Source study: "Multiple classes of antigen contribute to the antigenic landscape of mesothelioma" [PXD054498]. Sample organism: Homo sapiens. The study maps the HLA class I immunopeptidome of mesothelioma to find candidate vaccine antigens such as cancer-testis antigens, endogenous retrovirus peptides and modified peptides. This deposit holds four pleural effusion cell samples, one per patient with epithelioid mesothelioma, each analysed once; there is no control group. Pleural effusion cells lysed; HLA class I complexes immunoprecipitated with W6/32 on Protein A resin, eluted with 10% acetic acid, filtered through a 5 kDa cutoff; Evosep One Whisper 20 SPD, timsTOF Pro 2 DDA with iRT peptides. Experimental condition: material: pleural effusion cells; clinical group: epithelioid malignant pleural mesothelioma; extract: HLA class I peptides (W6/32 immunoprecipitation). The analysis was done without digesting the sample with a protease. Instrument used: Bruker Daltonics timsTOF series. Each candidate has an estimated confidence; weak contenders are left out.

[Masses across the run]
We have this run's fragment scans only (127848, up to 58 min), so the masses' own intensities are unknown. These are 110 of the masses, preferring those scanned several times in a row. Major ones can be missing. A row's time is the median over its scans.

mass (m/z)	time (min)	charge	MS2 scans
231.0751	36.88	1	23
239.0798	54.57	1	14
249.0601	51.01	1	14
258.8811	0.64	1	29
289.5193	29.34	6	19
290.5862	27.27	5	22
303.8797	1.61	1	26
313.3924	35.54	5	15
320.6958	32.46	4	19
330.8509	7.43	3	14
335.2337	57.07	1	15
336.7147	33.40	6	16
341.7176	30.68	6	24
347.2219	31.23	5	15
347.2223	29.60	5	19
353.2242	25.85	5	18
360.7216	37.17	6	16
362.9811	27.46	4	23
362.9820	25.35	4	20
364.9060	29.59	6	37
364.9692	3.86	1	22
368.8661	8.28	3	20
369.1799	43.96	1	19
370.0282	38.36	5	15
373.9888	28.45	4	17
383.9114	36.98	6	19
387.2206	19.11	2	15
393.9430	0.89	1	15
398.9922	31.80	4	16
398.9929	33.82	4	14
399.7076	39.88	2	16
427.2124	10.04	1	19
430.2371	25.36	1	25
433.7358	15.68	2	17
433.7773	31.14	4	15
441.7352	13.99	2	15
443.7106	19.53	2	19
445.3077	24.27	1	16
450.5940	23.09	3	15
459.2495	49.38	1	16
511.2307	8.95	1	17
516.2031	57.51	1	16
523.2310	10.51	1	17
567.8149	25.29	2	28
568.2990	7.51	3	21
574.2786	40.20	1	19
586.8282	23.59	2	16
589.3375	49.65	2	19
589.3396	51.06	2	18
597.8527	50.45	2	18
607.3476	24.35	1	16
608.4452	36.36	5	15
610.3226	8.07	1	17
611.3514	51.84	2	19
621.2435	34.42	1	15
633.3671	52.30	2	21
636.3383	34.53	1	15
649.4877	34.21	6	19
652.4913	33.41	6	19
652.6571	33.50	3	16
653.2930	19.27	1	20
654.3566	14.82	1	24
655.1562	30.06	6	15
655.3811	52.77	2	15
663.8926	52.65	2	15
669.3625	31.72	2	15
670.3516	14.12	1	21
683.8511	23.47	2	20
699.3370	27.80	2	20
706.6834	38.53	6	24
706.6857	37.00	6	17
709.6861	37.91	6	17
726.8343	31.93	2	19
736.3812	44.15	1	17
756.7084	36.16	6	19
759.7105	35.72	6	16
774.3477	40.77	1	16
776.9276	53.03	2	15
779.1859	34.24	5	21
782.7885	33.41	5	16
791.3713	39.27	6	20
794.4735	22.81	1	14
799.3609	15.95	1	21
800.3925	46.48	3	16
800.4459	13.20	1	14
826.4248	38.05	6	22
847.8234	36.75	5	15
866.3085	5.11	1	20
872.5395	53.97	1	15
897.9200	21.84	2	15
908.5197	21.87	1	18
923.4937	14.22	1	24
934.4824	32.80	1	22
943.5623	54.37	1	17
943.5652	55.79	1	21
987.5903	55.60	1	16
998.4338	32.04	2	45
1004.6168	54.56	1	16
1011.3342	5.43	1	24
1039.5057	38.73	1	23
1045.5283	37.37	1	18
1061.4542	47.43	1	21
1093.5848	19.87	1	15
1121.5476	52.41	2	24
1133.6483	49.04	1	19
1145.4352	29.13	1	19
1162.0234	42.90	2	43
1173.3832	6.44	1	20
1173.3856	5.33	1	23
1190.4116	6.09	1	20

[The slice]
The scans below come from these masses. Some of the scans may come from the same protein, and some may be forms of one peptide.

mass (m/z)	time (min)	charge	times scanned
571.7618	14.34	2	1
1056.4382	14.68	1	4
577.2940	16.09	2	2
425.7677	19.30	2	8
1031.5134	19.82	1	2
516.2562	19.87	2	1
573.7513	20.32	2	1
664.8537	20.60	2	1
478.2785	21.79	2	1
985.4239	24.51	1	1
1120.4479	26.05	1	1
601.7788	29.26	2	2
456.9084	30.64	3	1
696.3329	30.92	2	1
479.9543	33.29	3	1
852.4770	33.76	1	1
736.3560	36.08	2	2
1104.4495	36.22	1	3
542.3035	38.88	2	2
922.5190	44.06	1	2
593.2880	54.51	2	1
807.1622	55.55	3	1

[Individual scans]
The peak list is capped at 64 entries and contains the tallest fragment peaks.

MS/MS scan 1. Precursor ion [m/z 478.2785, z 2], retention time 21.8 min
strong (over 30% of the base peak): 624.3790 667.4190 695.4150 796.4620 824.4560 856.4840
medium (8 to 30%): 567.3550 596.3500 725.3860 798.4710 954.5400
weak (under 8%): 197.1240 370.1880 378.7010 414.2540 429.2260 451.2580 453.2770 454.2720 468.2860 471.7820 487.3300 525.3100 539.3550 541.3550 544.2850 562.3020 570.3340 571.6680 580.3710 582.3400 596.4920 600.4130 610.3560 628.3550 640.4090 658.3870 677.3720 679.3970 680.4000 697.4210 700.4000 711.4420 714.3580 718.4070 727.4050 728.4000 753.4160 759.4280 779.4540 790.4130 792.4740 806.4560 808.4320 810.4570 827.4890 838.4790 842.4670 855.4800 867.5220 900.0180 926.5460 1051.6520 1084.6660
Sequence: VPRTIGAEL, probability 95%; or VPRTLQEL, probability 5%
Different peptides fit this precursor.
From: NCK-interacting protein with SH3 domain (NCKIPSD, Q9NZQ3)
Annotated peaks for the leading candidate: y7 at 759.4280 | y8 at 856.4840 | b2 at 197.1240 | b4 at 454.2720 | b5 at 567.3550 | b6 at 624.3790 | b7 at 695.4150 | b8 at 824.4560 | y8-H2O at 838.4790 | b8-H2O at 806.4560 | a5 at 539.3550 | a7 at 667.4190 | a8 at 796.4620 | PRTI internal at 468.2860 | PRTIG internal at 525.3100 | PRTIGA internal at 596.3500

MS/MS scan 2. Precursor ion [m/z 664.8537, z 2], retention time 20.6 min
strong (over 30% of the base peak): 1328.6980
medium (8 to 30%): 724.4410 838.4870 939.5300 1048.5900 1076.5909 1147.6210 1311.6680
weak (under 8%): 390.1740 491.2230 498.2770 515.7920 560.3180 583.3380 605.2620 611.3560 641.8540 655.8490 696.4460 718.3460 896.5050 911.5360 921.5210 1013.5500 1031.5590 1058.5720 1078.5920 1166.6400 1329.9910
Sequence: RNLNIINTHAY, probability 99%
From: Tyrosine-protein phosphatase non-receptor type 14 (PTPN14, Q15678)
Annotated peaks: y3 at 390.1740 | y4 at 491.2230 | y5 at 605.2620 | y6 at 718.3460 | y9 at 1058.5720 | b4 at 498.2770 | b5 at 611.3560 | b6 at 724.4410 | b7 at 838.4870 | b8 at 939.5300 | b9 at 1076.5909 | b10 at 1147.6210 | b8-H2O at 921.5210 | a6 at 696.4460 | a8 at 911.5360 | a9 at 1048.5900 | precursor-H2O 2+ at 655.8490 | precursor at 1328.6980

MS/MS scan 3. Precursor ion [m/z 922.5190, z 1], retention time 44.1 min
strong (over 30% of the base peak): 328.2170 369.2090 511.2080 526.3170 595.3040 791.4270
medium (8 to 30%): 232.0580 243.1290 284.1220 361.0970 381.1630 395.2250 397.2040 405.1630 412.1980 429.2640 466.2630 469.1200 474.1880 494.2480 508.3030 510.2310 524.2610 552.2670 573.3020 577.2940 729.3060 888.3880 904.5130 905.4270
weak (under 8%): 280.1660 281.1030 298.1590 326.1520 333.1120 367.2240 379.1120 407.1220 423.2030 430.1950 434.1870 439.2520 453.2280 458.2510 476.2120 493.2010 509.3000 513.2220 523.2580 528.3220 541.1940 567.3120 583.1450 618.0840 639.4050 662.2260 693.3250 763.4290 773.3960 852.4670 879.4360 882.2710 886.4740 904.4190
Sequence: APDIPTPVL, probability 99%
From: Bridge-like lipid transfer protein family member 2 (BLTP2, Q14667)
Annotated peaks: y3 at 328.2170 | y4 at 429.2640 | y5 at 526.3170 | y6 at 639.4050 | b3 at 284.1220 | b4 at 397.2040 | b5 at 494.2480 | b6 at 595.3040 | b8 at 791.4270 | y5-H2O at 508.3030 | b6-H2O at 577.2940 | b8-H2O at 773.3960 | a4 at 369.2090 | a5 at 466.2630 | a6 at 567.3120 | a8 at 763.4290 | precursor-H2O at 904.5130 | PTPV internal at 395.2250 | PDIPT internal at 524.2610 | y5-H2O M+1 at 509.3000

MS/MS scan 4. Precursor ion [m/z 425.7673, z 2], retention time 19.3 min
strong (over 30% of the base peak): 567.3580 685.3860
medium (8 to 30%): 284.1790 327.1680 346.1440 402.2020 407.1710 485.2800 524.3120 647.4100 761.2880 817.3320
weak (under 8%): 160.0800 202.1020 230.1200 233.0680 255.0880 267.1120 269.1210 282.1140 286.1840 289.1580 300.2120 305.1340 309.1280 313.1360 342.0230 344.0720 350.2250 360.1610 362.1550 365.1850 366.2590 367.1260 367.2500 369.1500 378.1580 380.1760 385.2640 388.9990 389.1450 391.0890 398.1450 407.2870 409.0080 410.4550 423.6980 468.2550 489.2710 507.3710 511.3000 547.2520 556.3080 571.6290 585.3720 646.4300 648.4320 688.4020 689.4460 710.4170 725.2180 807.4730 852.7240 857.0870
Sequence: no confident match

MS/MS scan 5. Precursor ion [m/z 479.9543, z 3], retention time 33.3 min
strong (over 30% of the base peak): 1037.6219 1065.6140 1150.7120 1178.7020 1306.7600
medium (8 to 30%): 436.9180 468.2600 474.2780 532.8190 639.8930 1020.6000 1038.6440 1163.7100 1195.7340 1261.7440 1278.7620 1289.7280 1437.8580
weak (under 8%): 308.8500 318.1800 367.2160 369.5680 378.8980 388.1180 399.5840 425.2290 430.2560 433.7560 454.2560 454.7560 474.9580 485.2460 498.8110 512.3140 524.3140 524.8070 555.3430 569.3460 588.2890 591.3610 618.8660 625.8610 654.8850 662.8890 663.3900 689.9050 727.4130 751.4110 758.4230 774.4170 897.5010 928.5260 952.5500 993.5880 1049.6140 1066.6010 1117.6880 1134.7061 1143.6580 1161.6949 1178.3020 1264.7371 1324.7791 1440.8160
Sequence: no reliable match

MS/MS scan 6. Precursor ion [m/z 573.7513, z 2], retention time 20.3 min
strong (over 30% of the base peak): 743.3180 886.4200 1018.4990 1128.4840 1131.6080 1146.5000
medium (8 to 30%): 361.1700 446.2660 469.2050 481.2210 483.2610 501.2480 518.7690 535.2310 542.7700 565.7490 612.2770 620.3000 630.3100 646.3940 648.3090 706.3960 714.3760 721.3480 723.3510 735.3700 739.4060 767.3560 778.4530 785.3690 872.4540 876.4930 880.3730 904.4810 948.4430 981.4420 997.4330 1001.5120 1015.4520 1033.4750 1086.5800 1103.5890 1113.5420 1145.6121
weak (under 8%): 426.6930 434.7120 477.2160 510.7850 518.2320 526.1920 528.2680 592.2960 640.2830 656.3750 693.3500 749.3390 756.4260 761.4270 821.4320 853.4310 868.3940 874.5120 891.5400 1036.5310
Sequence: METHIMHTF, probability 99%
From: Riboflavin kinase (RFK, Q969G6)
Annotated peaks: y4 at 535.2310 | y5 at 648.3090 | y6 at 785.3690 | y7 at 886.4200 | y8 at 1015.4520 | b5 at 612.2770 | b6 at 743.3180 | b7 at 880.3730 | y5-H2O at 630.3100 | y6-H2O at 767.3560 | y7-H2O 2+ at 434.7120 | precursor at 1146.5000

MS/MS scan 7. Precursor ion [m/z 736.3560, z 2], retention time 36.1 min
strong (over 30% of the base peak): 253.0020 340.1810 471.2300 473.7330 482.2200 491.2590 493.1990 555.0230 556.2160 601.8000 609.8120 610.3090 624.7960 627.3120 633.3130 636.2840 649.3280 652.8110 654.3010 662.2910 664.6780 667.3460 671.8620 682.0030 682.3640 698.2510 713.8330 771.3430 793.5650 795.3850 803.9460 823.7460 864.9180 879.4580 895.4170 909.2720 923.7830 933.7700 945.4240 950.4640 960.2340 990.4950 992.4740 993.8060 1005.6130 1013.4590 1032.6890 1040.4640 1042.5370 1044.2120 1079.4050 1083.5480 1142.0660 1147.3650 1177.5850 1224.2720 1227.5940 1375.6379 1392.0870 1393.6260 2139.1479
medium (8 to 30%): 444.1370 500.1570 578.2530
Sequence: not identified

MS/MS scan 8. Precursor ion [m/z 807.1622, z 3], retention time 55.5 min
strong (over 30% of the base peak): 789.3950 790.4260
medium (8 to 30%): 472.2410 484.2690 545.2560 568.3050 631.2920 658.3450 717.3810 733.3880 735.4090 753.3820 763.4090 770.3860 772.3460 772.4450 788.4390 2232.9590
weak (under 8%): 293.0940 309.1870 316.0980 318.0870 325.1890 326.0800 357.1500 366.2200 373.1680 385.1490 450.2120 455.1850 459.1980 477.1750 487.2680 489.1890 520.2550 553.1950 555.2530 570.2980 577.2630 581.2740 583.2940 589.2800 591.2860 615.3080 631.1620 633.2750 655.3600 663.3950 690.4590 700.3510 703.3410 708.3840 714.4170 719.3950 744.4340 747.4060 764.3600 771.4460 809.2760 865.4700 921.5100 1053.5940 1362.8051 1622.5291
Sequence: unidentified

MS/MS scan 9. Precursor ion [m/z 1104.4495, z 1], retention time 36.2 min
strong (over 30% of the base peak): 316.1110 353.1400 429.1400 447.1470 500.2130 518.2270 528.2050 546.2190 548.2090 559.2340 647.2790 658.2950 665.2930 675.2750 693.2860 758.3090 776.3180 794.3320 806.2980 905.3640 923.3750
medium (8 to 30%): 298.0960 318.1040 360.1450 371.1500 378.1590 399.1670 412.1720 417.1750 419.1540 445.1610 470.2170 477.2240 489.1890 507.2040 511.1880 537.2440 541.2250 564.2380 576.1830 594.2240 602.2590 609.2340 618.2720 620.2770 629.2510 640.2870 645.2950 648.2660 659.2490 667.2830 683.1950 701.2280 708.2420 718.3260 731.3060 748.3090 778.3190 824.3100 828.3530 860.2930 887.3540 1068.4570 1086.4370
Sequence: EEGMVFTEY, probability 99%
From: Tyrosine-protein phosphatase non-receptor type 14 (PTPN14, Q15678)
Annotated peaks: y3 at 412.1720 | y4 at 559.2340 | y5 at 658.2950 | b3 at 316.1110 | b4 at 447.1470 | b5 at 546.2190 | b6 at 693.2860 | b7 at 794.3320 | b8 at 923.3750 | y4-H2O at 541.2250 | y5-H2O at 640.2870 | y7-H2O at 828.3530 | b4-H2O at 429.1400 | b5-H2O at 528.2050 | b6-H2O at 675.2750 | b7-H2O at 776.3180 | b8-H2O at 905.3640 | a4 at 419.1540 | a5 at 518.2270 | a6 at 665.2930 | precursor-H2O at 1086.4370 | EGM internal at 318.1040 | FTE internal at 378.1590 | EGMV internal at 417.1750 | VFTE internal at 477.2240

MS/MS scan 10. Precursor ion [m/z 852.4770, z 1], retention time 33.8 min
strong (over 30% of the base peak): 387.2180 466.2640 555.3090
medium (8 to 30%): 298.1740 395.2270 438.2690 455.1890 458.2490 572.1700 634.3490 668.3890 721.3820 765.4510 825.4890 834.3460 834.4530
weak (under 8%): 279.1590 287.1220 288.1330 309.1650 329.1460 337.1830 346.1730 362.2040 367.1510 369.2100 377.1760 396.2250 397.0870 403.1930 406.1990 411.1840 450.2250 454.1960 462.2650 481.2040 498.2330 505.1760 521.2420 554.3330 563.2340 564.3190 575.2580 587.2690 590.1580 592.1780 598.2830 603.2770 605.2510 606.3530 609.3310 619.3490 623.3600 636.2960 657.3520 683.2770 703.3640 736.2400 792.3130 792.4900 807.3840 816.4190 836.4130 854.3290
Sequence: SPLPAPASL, probability 99%
From: Zinc finger and BTB domain-containing protein 3 (ZBTB3, Q9H5J0)
Annotated peaks: y4 at 387.2180 | y5 at 458.2490 | y6 at 555.3090 | y7 at 668.3890 | y8 at 765.4510 | b3 at 298.1740 | b4 at 395.2270 | b5 at 466.2640 | b7 at 634.3490 | b8 at 721.3820 | y4-H2O at 369.2100 | b8-H2O at 703.3640 | a5 at 438.2690 | a7 at 606.3530 | precursor-H2O at 834.4530 | PAPA internal at 337.1830 | b4 M+1 at 396.2250

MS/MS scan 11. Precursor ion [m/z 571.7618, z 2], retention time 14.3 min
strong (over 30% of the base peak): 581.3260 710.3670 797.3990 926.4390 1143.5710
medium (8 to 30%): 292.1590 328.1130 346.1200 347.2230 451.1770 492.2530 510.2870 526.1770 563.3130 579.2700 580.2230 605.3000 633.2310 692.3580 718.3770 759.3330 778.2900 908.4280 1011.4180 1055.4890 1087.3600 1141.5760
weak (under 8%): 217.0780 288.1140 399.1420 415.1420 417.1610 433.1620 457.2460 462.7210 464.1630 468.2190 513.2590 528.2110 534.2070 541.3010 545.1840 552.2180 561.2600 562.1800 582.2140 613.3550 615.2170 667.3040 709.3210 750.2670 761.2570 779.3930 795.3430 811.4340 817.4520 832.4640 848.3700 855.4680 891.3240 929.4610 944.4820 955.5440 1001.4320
Sequence: SEESEAYKSL, probability 99%
From: Replication termination factor 2 (RTF2, Q9BY42)
Annotated peaks: y3 at 347.2230 | y4 at 510.2870 | y5 at 581.3260 | y6 at 710.3670 | y7 at 797.3990 | y8 at 926.4390 | y9 at 1055.4890 | b2 at 217.0780 | b3 at 346.1200 | b6 at 633.2310 | b9 at 1011.4180 | y5-H2O at 563.3130 | y6-H2O at 692.3580 | y7-H2O at 779.3930 | y8-H2O at 908.4280 | b3-H2O at 328.1130 | b4-H2O at 415.1420 | b6-H2O at 615.2170 | b7-H2O at 778.2900 | SEA internal at 288.1140 | YK internal at 292.1590 | ESEA internal at 417.1610 | SEAY internal at 451.1770

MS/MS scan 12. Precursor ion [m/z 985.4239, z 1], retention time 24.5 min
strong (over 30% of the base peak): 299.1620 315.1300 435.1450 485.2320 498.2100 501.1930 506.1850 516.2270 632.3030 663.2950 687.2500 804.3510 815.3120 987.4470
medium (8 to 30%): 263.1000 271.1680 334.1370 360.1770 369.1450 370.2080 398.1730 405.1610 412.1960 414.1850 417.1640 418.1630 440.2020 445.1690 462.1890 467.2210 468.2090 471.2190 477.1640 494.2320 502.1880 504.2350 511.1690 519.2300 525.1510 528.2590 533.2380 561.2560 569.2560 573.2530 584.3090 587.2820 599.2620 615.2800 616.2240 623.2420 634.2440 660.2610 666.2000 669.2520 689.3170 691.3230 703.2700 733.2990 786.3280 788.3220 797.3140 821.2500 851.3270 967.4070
Sequence: AVQADFGDY, probability 99%
From: Tyrosine-protein phosphatase non-receptor type 14 (PTPN14, Q15678)
Annotated peaks: y4 at 501.1930 | y5 at 616.2240 | y6 at 687.2500 | y7 at 815.3120 | b3 at 299.1620 | b4 at 370.2080 | b5 at 485.2320 | b6 at 632.3030 | b7 at 689.3170 | b8 at 804.3510 | y6-H2O at 669.2520 | y7-H2O at 797.3140 | b5-H2O at 467.2210 | b5-NH3 at 468.2090 | b6-NH3 at 615.2800 | b8-H2O at 786.3280 | a3 at 271.1680 | precursor-H2O at 967.4070 | QAD internal at 315.1300 | ADF internal at 334.1370 | DFGD internal at 435.1450 | QADF internal at 462.1890 | y4 M+1 at 502.1880

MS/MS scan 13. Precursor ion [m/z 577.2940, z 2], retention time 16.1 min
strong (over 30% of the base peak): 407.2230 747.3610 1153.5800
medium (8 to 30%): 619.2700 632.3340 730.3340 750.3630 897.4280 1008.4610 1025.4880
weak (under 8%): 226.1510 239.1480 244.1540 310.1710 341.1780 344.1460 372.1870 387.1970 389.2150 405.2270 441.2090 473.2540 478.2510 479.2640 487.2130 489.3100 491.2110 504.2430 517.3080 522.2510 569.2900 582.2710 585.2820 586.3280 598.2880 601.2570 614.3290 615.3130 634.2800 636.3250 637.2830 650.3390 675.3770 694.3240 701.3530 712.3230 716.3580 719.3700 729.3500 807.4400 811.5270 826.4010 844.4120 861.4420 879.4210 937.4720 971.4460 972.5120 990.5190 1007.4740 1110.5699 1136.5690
Sequence: KQFLDDPKY, probability 99%
From: Allograft inflammatory factor 1 (AIF1, P55008)
Annotated peaks: y2 at 310.1710 | y3 at 407.2230 | y4 at 522.2510 | y5 at 637.2830 | y6 at 750.3630 | y7 at 897.4280 | y8 at 1025.4880 | b4 at 517.3080 | b5 at 632.3340 | b6 at 747.3610 | b7 at 844.4120 | b8 at 972.5120 | y3-H2O at 389.2150 | y4-H2O at 504.2430 | y5-H2O at 619.2700 | y7-H2O at 879.4210 | y8-H2O at 1007.4740 | y8-NH3 at 1008.4610 | b2-H2O at 239.1480 | b3-NH3 at 387.1970 | b5-H2O at 614.3290 | b5-NH3 at 615.3130 | b6-H2O at 729.3500 | b6-NH3 at 730.3340 | b7-H2O at 826.4010 | b8-NH3 2+ at 478.2510 | a4 at 489.3100 | a6 at 719.3700 | precursor at 1153.5800 | PK internal at 226.1510 | DPK internal at 341.1780 | LDD internal at 344.1460 | FLDD internal at 491.2110

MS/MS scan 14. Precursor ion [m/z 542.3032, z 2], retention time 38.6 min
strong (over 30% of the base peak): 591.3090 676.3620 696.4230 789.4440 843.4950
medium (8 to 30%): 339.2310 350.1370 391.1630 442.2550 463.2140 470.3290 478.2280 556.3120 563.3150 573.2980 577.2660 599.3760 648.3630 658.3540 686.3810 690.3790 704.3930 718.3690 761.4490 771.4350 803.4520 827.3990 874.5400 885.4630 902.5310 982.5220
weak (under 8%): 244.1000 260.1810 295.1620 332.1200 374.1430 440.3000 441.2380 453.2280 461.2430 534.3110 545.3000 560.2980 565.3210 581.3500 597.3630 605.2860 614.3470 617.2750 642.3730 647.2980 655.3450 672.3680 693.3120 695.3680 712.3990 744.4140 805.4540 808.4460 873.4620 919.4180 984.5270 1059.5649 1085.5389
Sequence: VVKDSFLLY, probability 99%
From: Phospholipase D2 (PLD2, O14939)
Annotated peaks: y2 at 295.1620 | y7 at 885.4630 | y8 at 984.5270 | b4 at 442.2550 | b6 at 676.3620 | b7 at 789.4440 | b8 at 902.5310 | b6-H2O at 658.3540 | b7-H2O at 771.4350 | a6 at 648.3630 | a7 at 761.4490 | a8 at 874.5400 | DSF-H2O internal at 332.1200 | DSF internal at 350.1370 | DSFL internal at 463.2140 | KDSF internal at 478.2280

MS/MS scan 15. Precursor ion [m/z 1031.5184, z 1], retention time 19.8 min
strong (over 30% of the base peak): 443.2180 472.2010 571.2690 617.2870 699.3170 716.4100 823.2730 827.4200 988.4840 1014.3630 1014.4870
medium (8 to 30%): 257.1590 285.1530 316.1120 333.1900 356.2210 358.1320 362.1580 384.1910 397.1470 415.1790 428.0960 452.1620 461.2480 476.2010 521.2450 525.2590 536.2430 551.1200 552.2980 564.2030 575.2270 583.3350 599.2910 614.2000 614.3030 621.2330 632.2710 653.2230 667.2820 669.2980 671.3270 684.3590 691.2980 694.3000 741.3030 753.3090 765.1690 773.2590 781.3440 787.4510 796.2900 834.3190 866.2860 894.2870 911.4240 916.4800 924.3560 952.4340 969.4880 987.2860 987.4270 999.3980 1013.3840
Sequence: DEAVGVQKW, probability 99%
From: Bridge-like lipid transfer protein family member 2 (BLTP2, Q14667)
Annotated peaks: y2 at 333.1900 | y3 at 461.2480 | y6 at 716.4100 | y8 at 916.4800 | b3 at 316.1120 | b4 at 415.1790 | b5 at 472.2010 | b6 at 571.2690 | b8 at 827.4200 | precursor-NH3 at 1014.4870 | GVQ internal at 285.1530 | VQK internal at 356.2210

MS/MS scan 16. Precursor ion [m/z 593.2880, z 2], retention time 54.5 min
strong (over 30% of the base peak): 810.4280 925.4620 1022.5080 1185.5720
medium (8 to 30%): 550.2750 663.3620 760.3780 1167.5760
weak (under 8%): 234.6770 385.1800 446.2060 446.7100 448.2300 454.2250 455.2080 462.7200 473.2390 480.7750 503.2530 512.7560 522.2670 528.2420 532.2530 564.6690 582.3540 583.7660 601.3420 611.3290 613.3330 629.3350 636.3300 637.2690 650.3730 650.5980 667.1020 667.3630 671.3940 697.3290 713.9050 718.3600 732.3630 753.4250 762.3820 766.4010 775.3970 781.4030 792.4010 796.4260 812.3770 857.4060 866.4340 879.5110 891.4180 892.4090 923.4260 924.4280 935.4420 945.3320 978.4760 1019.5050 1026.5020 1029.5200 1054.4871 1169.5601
Sequence: YPDFLRMML, probability 99%
From: Allograft inflammatory factor 1 (AIF1, P55008)
Annotated peaks: y4 at 550.2750 | y5 at 663.3620 | y6 at 810.4280 | y7 at 925.4620 | y8 at 1022.5080 | b6 at 792.4010 | b7 at 923.4260 | b8 at 1054.4871 | y7-H2O 2+ at 454.2250 | y8-NH3 2+ at 503.2530 | b6-NH3 at 775.3970 | precursor at 1185.5720 | PDFL internal at 473.2390 | PDFLR internal at 629.3350 | PDFLRM internal at 760.3780 | b7 M+1 at 924.4280

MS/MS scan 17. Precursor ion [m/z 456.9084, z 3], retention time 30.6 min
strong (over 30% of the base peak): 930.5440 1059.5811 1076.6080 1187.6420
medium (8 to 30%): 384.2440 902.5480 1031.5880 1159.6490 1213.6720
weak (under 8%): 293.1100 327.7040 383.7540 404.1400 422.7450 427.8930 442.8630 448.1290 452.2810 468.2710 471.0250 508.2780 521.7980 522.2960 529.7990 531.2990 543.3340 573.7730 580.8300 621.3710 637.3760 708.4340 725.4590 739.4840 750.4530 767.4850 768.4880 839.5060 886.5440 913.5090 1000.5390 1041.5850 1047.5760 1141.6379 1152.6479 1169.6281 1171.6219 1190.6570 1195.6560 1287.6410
Sequence: RIRDLLYEQY, probability 98%
From: Cleavage and polyadenylation specificity factor subunit 2 (CPSF2, Q9P2I0)
Annotated peaks: b5 2+ at 327.7040 | b6 at 767.4850 | b6 2+ at 384.2440 | b7 at 930.5440 | b8 at 1059.5811 | b9 at 1187.6420 | y2-NH3 at 293.1100 | b5-NH3 at 637.3760 | b6-NH3 at 750.4530 | b7-NH3 at 913.5090 | b8-H2O at 1041.5850 | b9-H2O at 1169.6281 | a6 at 739.4840 | a7 at 902.5480 | a8 at 1031.5880 | a9 at 1159.6490

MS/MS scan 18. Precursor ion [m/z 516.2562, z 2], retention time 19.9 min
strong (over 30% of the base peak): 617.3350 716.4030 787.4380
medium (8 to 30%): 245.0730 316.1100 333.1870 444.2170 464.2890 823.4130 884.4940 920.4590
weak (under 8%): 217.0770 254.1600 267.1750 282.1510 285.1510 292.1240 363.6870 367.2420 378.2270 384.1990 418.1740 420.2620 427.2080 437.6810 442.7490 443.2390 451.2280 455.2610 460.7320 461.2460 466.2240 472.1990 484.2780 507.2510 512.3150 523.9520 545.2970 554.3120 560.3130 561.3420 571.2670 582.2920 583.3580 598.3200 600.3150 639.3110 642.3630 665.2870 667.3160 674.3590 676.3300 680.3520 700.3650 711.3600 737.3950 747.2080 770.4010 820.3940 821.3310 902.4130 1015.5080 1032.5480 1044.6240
Same neutral mass as scan 15, at another charge and at about the same time. Shared peaks include that scan's b3, b5, b6, y2, y3 and y6.
Sequence: DEAVGVQKW, probability 99%
From: Bridge-like lipid transfer protein family member 2 (BLTP2, Q14667)
Annotated peaks: y2 at 333.1870 | y3 at 461.2460 | y4 at 560.3130 | y5 at 617.3350 | y6 at 716.4030 | y7 at 787.4380 | b2 at 245.0730 | b3 at 316.1100 | b5 at 472.1990 | b6 at 571.2670 | y3-H2O at 443.2390 | y3-NH3 at 444.2170 | a2 at 217.0770 | precursor-H2O 2+ at 507.2510 | GVQ internal at 285.1510

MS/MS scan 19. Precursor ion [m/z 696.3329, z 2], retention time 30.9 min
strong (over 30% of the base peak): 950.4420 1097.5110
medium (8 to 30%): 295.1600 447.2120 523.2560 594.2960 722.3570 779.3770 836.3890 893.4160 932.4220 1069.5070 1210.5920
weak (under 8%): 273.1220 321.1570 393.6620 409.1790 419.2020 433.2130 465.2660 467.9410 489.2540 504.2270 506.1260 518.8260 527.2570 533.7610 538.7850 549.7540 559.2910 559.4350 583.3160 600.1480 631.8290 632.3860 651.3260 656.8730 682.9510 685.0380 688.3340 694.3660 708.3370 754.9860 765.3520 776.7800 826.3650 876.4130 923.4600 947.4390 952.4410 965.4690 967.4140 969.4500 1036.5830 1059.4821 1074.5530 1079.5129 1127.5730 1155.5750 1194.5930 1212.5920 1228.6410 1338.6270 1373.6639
Sequence: HGQSLAGAGGGGFLY, probability 90%
Annotated peaks: y2 at 295.1600 | y12 at 1069.5070 | b5 at 523.2560 | b6 at 594.2960 | b7 at 651.3260 | b8 at 722.3570 | b9 at 779.3770 | b10 at 836.3890 | b11 at 893.4160 | b11 2+ at 447.2120 | b12 at 950.4420 | b13 at 1097.5110 | b14 at 1210.5920 | b11-NH3 at 876.4130 | b12-H2O at 932.4220 | b13-H2O at 1079.5129 | a8 at 694.3660 | GQS internal at 273.1220

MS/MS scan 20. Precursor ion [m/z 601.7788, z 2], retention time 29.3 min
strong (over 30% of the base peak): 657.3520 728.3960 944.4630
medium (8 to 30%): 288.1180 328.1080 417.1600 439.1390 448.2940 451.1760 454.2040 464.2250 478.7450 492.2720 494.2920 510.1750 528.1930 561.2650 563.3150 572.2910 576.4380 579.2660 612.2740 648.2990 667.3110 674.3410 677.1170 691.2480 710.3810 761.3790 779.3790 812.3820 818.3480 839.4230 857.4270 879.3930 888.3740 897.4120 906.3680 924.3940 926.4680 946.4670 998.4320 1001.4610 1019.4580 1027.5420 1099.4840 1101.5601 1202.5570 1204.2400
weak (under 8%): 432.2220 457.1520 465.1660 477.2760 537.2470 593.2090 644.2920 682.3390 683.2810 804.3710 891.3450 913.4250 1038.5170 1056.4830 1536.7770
Sequence: EESEAYKSLF, probability 99%
From: Replication termination factor 2 (RTF2, Q9BY42)
Annotated peaks: y4 at 494.2920 | y5 at 657.3520 | y6 at 728.3960 | y7 at 857.4270 | y8 at 944.4630 | y9 2+ at 537.2470 | b8 at 924.3940 | y4-NH3 at 477.2760 | y6-H2O at 710.3810 | y7-H2O at 839.4230 | y8-H2O at 926.4680 | y8-NH3 2+ at 464.2250 | y9-NH3 at 1056.4830 | b3-H2O at 328.1080 | b4-H2O at 457.1520 | b5-H2O at 528.1930 | b6-H2O at 691.2480 | b8-H2O at 906.3680 | b9-H2O at 1019.4580 | precursor at 1202.5570 | SEA internal at 288.1180 | ESEA internal at 417.1600 | SEAY internal at 451.1760 | YKSL internal at 492.2720

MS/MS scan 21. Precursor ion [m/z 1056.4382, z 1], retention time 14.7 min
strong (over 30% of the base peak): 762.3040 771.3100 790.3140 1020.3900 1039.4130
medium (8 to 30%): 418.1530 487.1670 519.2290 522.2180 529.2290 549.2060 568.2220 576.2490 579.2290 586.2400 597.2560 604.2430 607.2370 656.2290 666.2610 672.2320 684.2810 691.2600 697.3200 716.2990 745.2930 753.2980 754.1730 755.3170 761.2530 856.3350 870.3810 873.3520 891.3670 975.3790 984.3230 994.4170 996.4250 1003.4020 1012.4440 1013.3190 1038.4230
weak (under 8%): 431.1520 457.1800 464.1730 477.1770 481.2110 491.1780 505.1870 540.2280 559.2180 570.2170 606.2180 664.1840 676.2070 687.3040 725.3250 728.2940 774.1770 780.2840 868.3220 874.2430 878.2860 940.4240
Sequence: GEVSSGSGETF, probability 99%
From: Allograft inflammatory factor 1 (AIF1, P55008)
Annotated peaks: y5 at 540.2280 | y6 at 597.2560 | y7 at 684.2810 | y8 at 771.3100 | y9 at 870.3810 | b9 at 790.3140 | b10 at 891.3670 | y5-H2O at 522.2180 | y6-H2O at 579.2290 | y7-H2O at 666.2610 | y8-H2O at 753.2980 | b7-H2O at 586.2400 | b10-H2O at 873.3520 | precursor-H2O at 1038.4230 | precursor-NH3 at 1039.4130

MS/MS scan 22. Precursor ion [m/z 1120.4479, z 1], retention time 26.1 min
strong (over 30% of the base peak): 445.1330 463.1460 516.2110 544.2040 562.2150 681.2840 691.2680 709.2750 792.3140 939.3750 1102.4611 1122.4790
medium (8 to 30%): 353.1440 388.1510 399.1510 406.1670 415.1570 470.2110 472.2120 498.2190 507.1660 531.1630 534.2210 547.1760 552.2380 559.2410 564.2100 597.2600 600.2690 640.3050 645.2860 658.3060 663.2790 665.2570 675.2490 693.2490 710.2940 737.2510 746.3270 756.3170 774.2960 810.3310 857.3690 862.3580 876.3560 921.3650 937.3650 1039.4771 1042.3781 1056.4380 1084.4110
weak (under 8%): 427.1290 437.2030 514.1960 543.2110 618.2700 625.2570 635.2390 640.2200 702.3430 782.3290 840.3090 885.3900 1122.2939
Relative to scan 9, this peptide measures about 16.00 Da heavier. The peaks in common include scan 9's y4 and y5. Shifted by that mass: scan 9's b4 to 463.1460, b5 to 562.2150, b6 to 709.2750, b7 to 810.3310, b8 to 939.3750.
Sequence: EEGM[Oxidation]VFTEY, probability 99%
From: Tyrosine-protein phosphatase non-receptor type 14 (PTPN14, Q15678)
Annotated peaks: y4 at 559.2410 | y5 at 658.3060 | y7 at 862.3580 | b4 at 463.1460 | b5 at 562.2150 | b6 at 709.2750 | b7 at 810.3310 | b8 at 939.3750 | y5-H2O at 640.3050 | b4-CH4SO at 399.1510 | b4-H2O at 445.1330 | b5-CH4SO at 498.2190 | b5-H2O at 544.2040 | b6-CH4SO at 645.2860 | b6-H2O at 691.2680 | b7-CH4SO at 746.3270 | b7-H2O at 792.3140 | b8-H2O at 921.3650 | a5 at 534.2210 | a6 at 681.2840 | a7 at 782.3290 | precursor-CH4SO at 1056.4380

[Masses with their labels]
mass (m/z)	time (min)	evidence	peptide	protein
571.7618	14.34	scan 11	SEESEAYKSL	RTF2
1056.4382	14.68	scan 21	GEVSSGSGETF	AIF1
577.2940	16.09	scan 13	KQFLDDPKY	AIF1
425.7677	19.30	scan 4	no label	-
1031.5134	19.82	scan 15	DEAVGVQKW	BLTP2
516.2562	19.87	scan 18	DEAVGVQKW	BLTP2
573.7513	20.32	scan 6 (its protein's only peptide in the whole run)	METHIMHTF	RFK (rests on one peptide)
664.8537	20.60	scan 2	RNLNIINTHAY	PTPN14
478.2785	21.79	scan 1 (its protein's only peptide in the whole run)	VPRTIGAEL	NCKIPSD (rests on one peptide)
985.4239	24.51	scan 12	AVQADFGDY	PTPN14
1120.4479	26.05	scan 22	EEGM[Oxidation]VFTEY	PTPN14
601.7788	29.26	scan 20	EESEAYKSLF	RTF2
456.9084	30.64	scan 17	RIRDLLYEQY	CPSF2
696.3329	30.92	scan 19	HGQSLAGAGGGGFLY	-
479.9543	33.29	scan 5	no label	-
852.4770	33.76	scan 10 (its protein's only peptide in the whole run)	SPLPAPASL	ZBTB3 (rests on one peptide)
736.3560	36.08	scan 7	no label	-
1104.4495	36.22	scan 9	EEGMVFTEY	PTPN14
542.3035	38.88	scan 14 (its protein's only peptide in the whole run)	VVKDSFLLY	PLD2 (rests on one peptide)
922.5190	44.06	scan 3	APDIPTPVL	BLTP2
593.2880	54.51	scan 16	YPDFLRMML	AIF1
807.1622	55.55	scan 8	no label	-

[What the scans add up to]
- Scans 2, 9, 12 and 22: 3 peptides of Tyrosine-protein phosphatase non-receptor type 14 (PTPN14, Q15678). These scans cover residues 145-153, 467-477 and 905-913 of its 1187 residues.
- Scans 3, 15 and 18: 2 peptides of Bridge-like lipid transfer protein family member 2 (BLTP2, Q14667). These scans cover residues 634-642 and 839-847 of its 2235 residues.
- Scans 11 and 20: 2 peptides of Replication termination factor 2 (RTF2, Q9BY42). These scans cover residues 272-282 of its 306 residues.
- Scans 13, 16 and 21: 3 peptides of Allograft inflammatory factor 1 (AIF1, P55008). These scans cover residues 29-37, 91-101 and 103-111 of its 147 residues.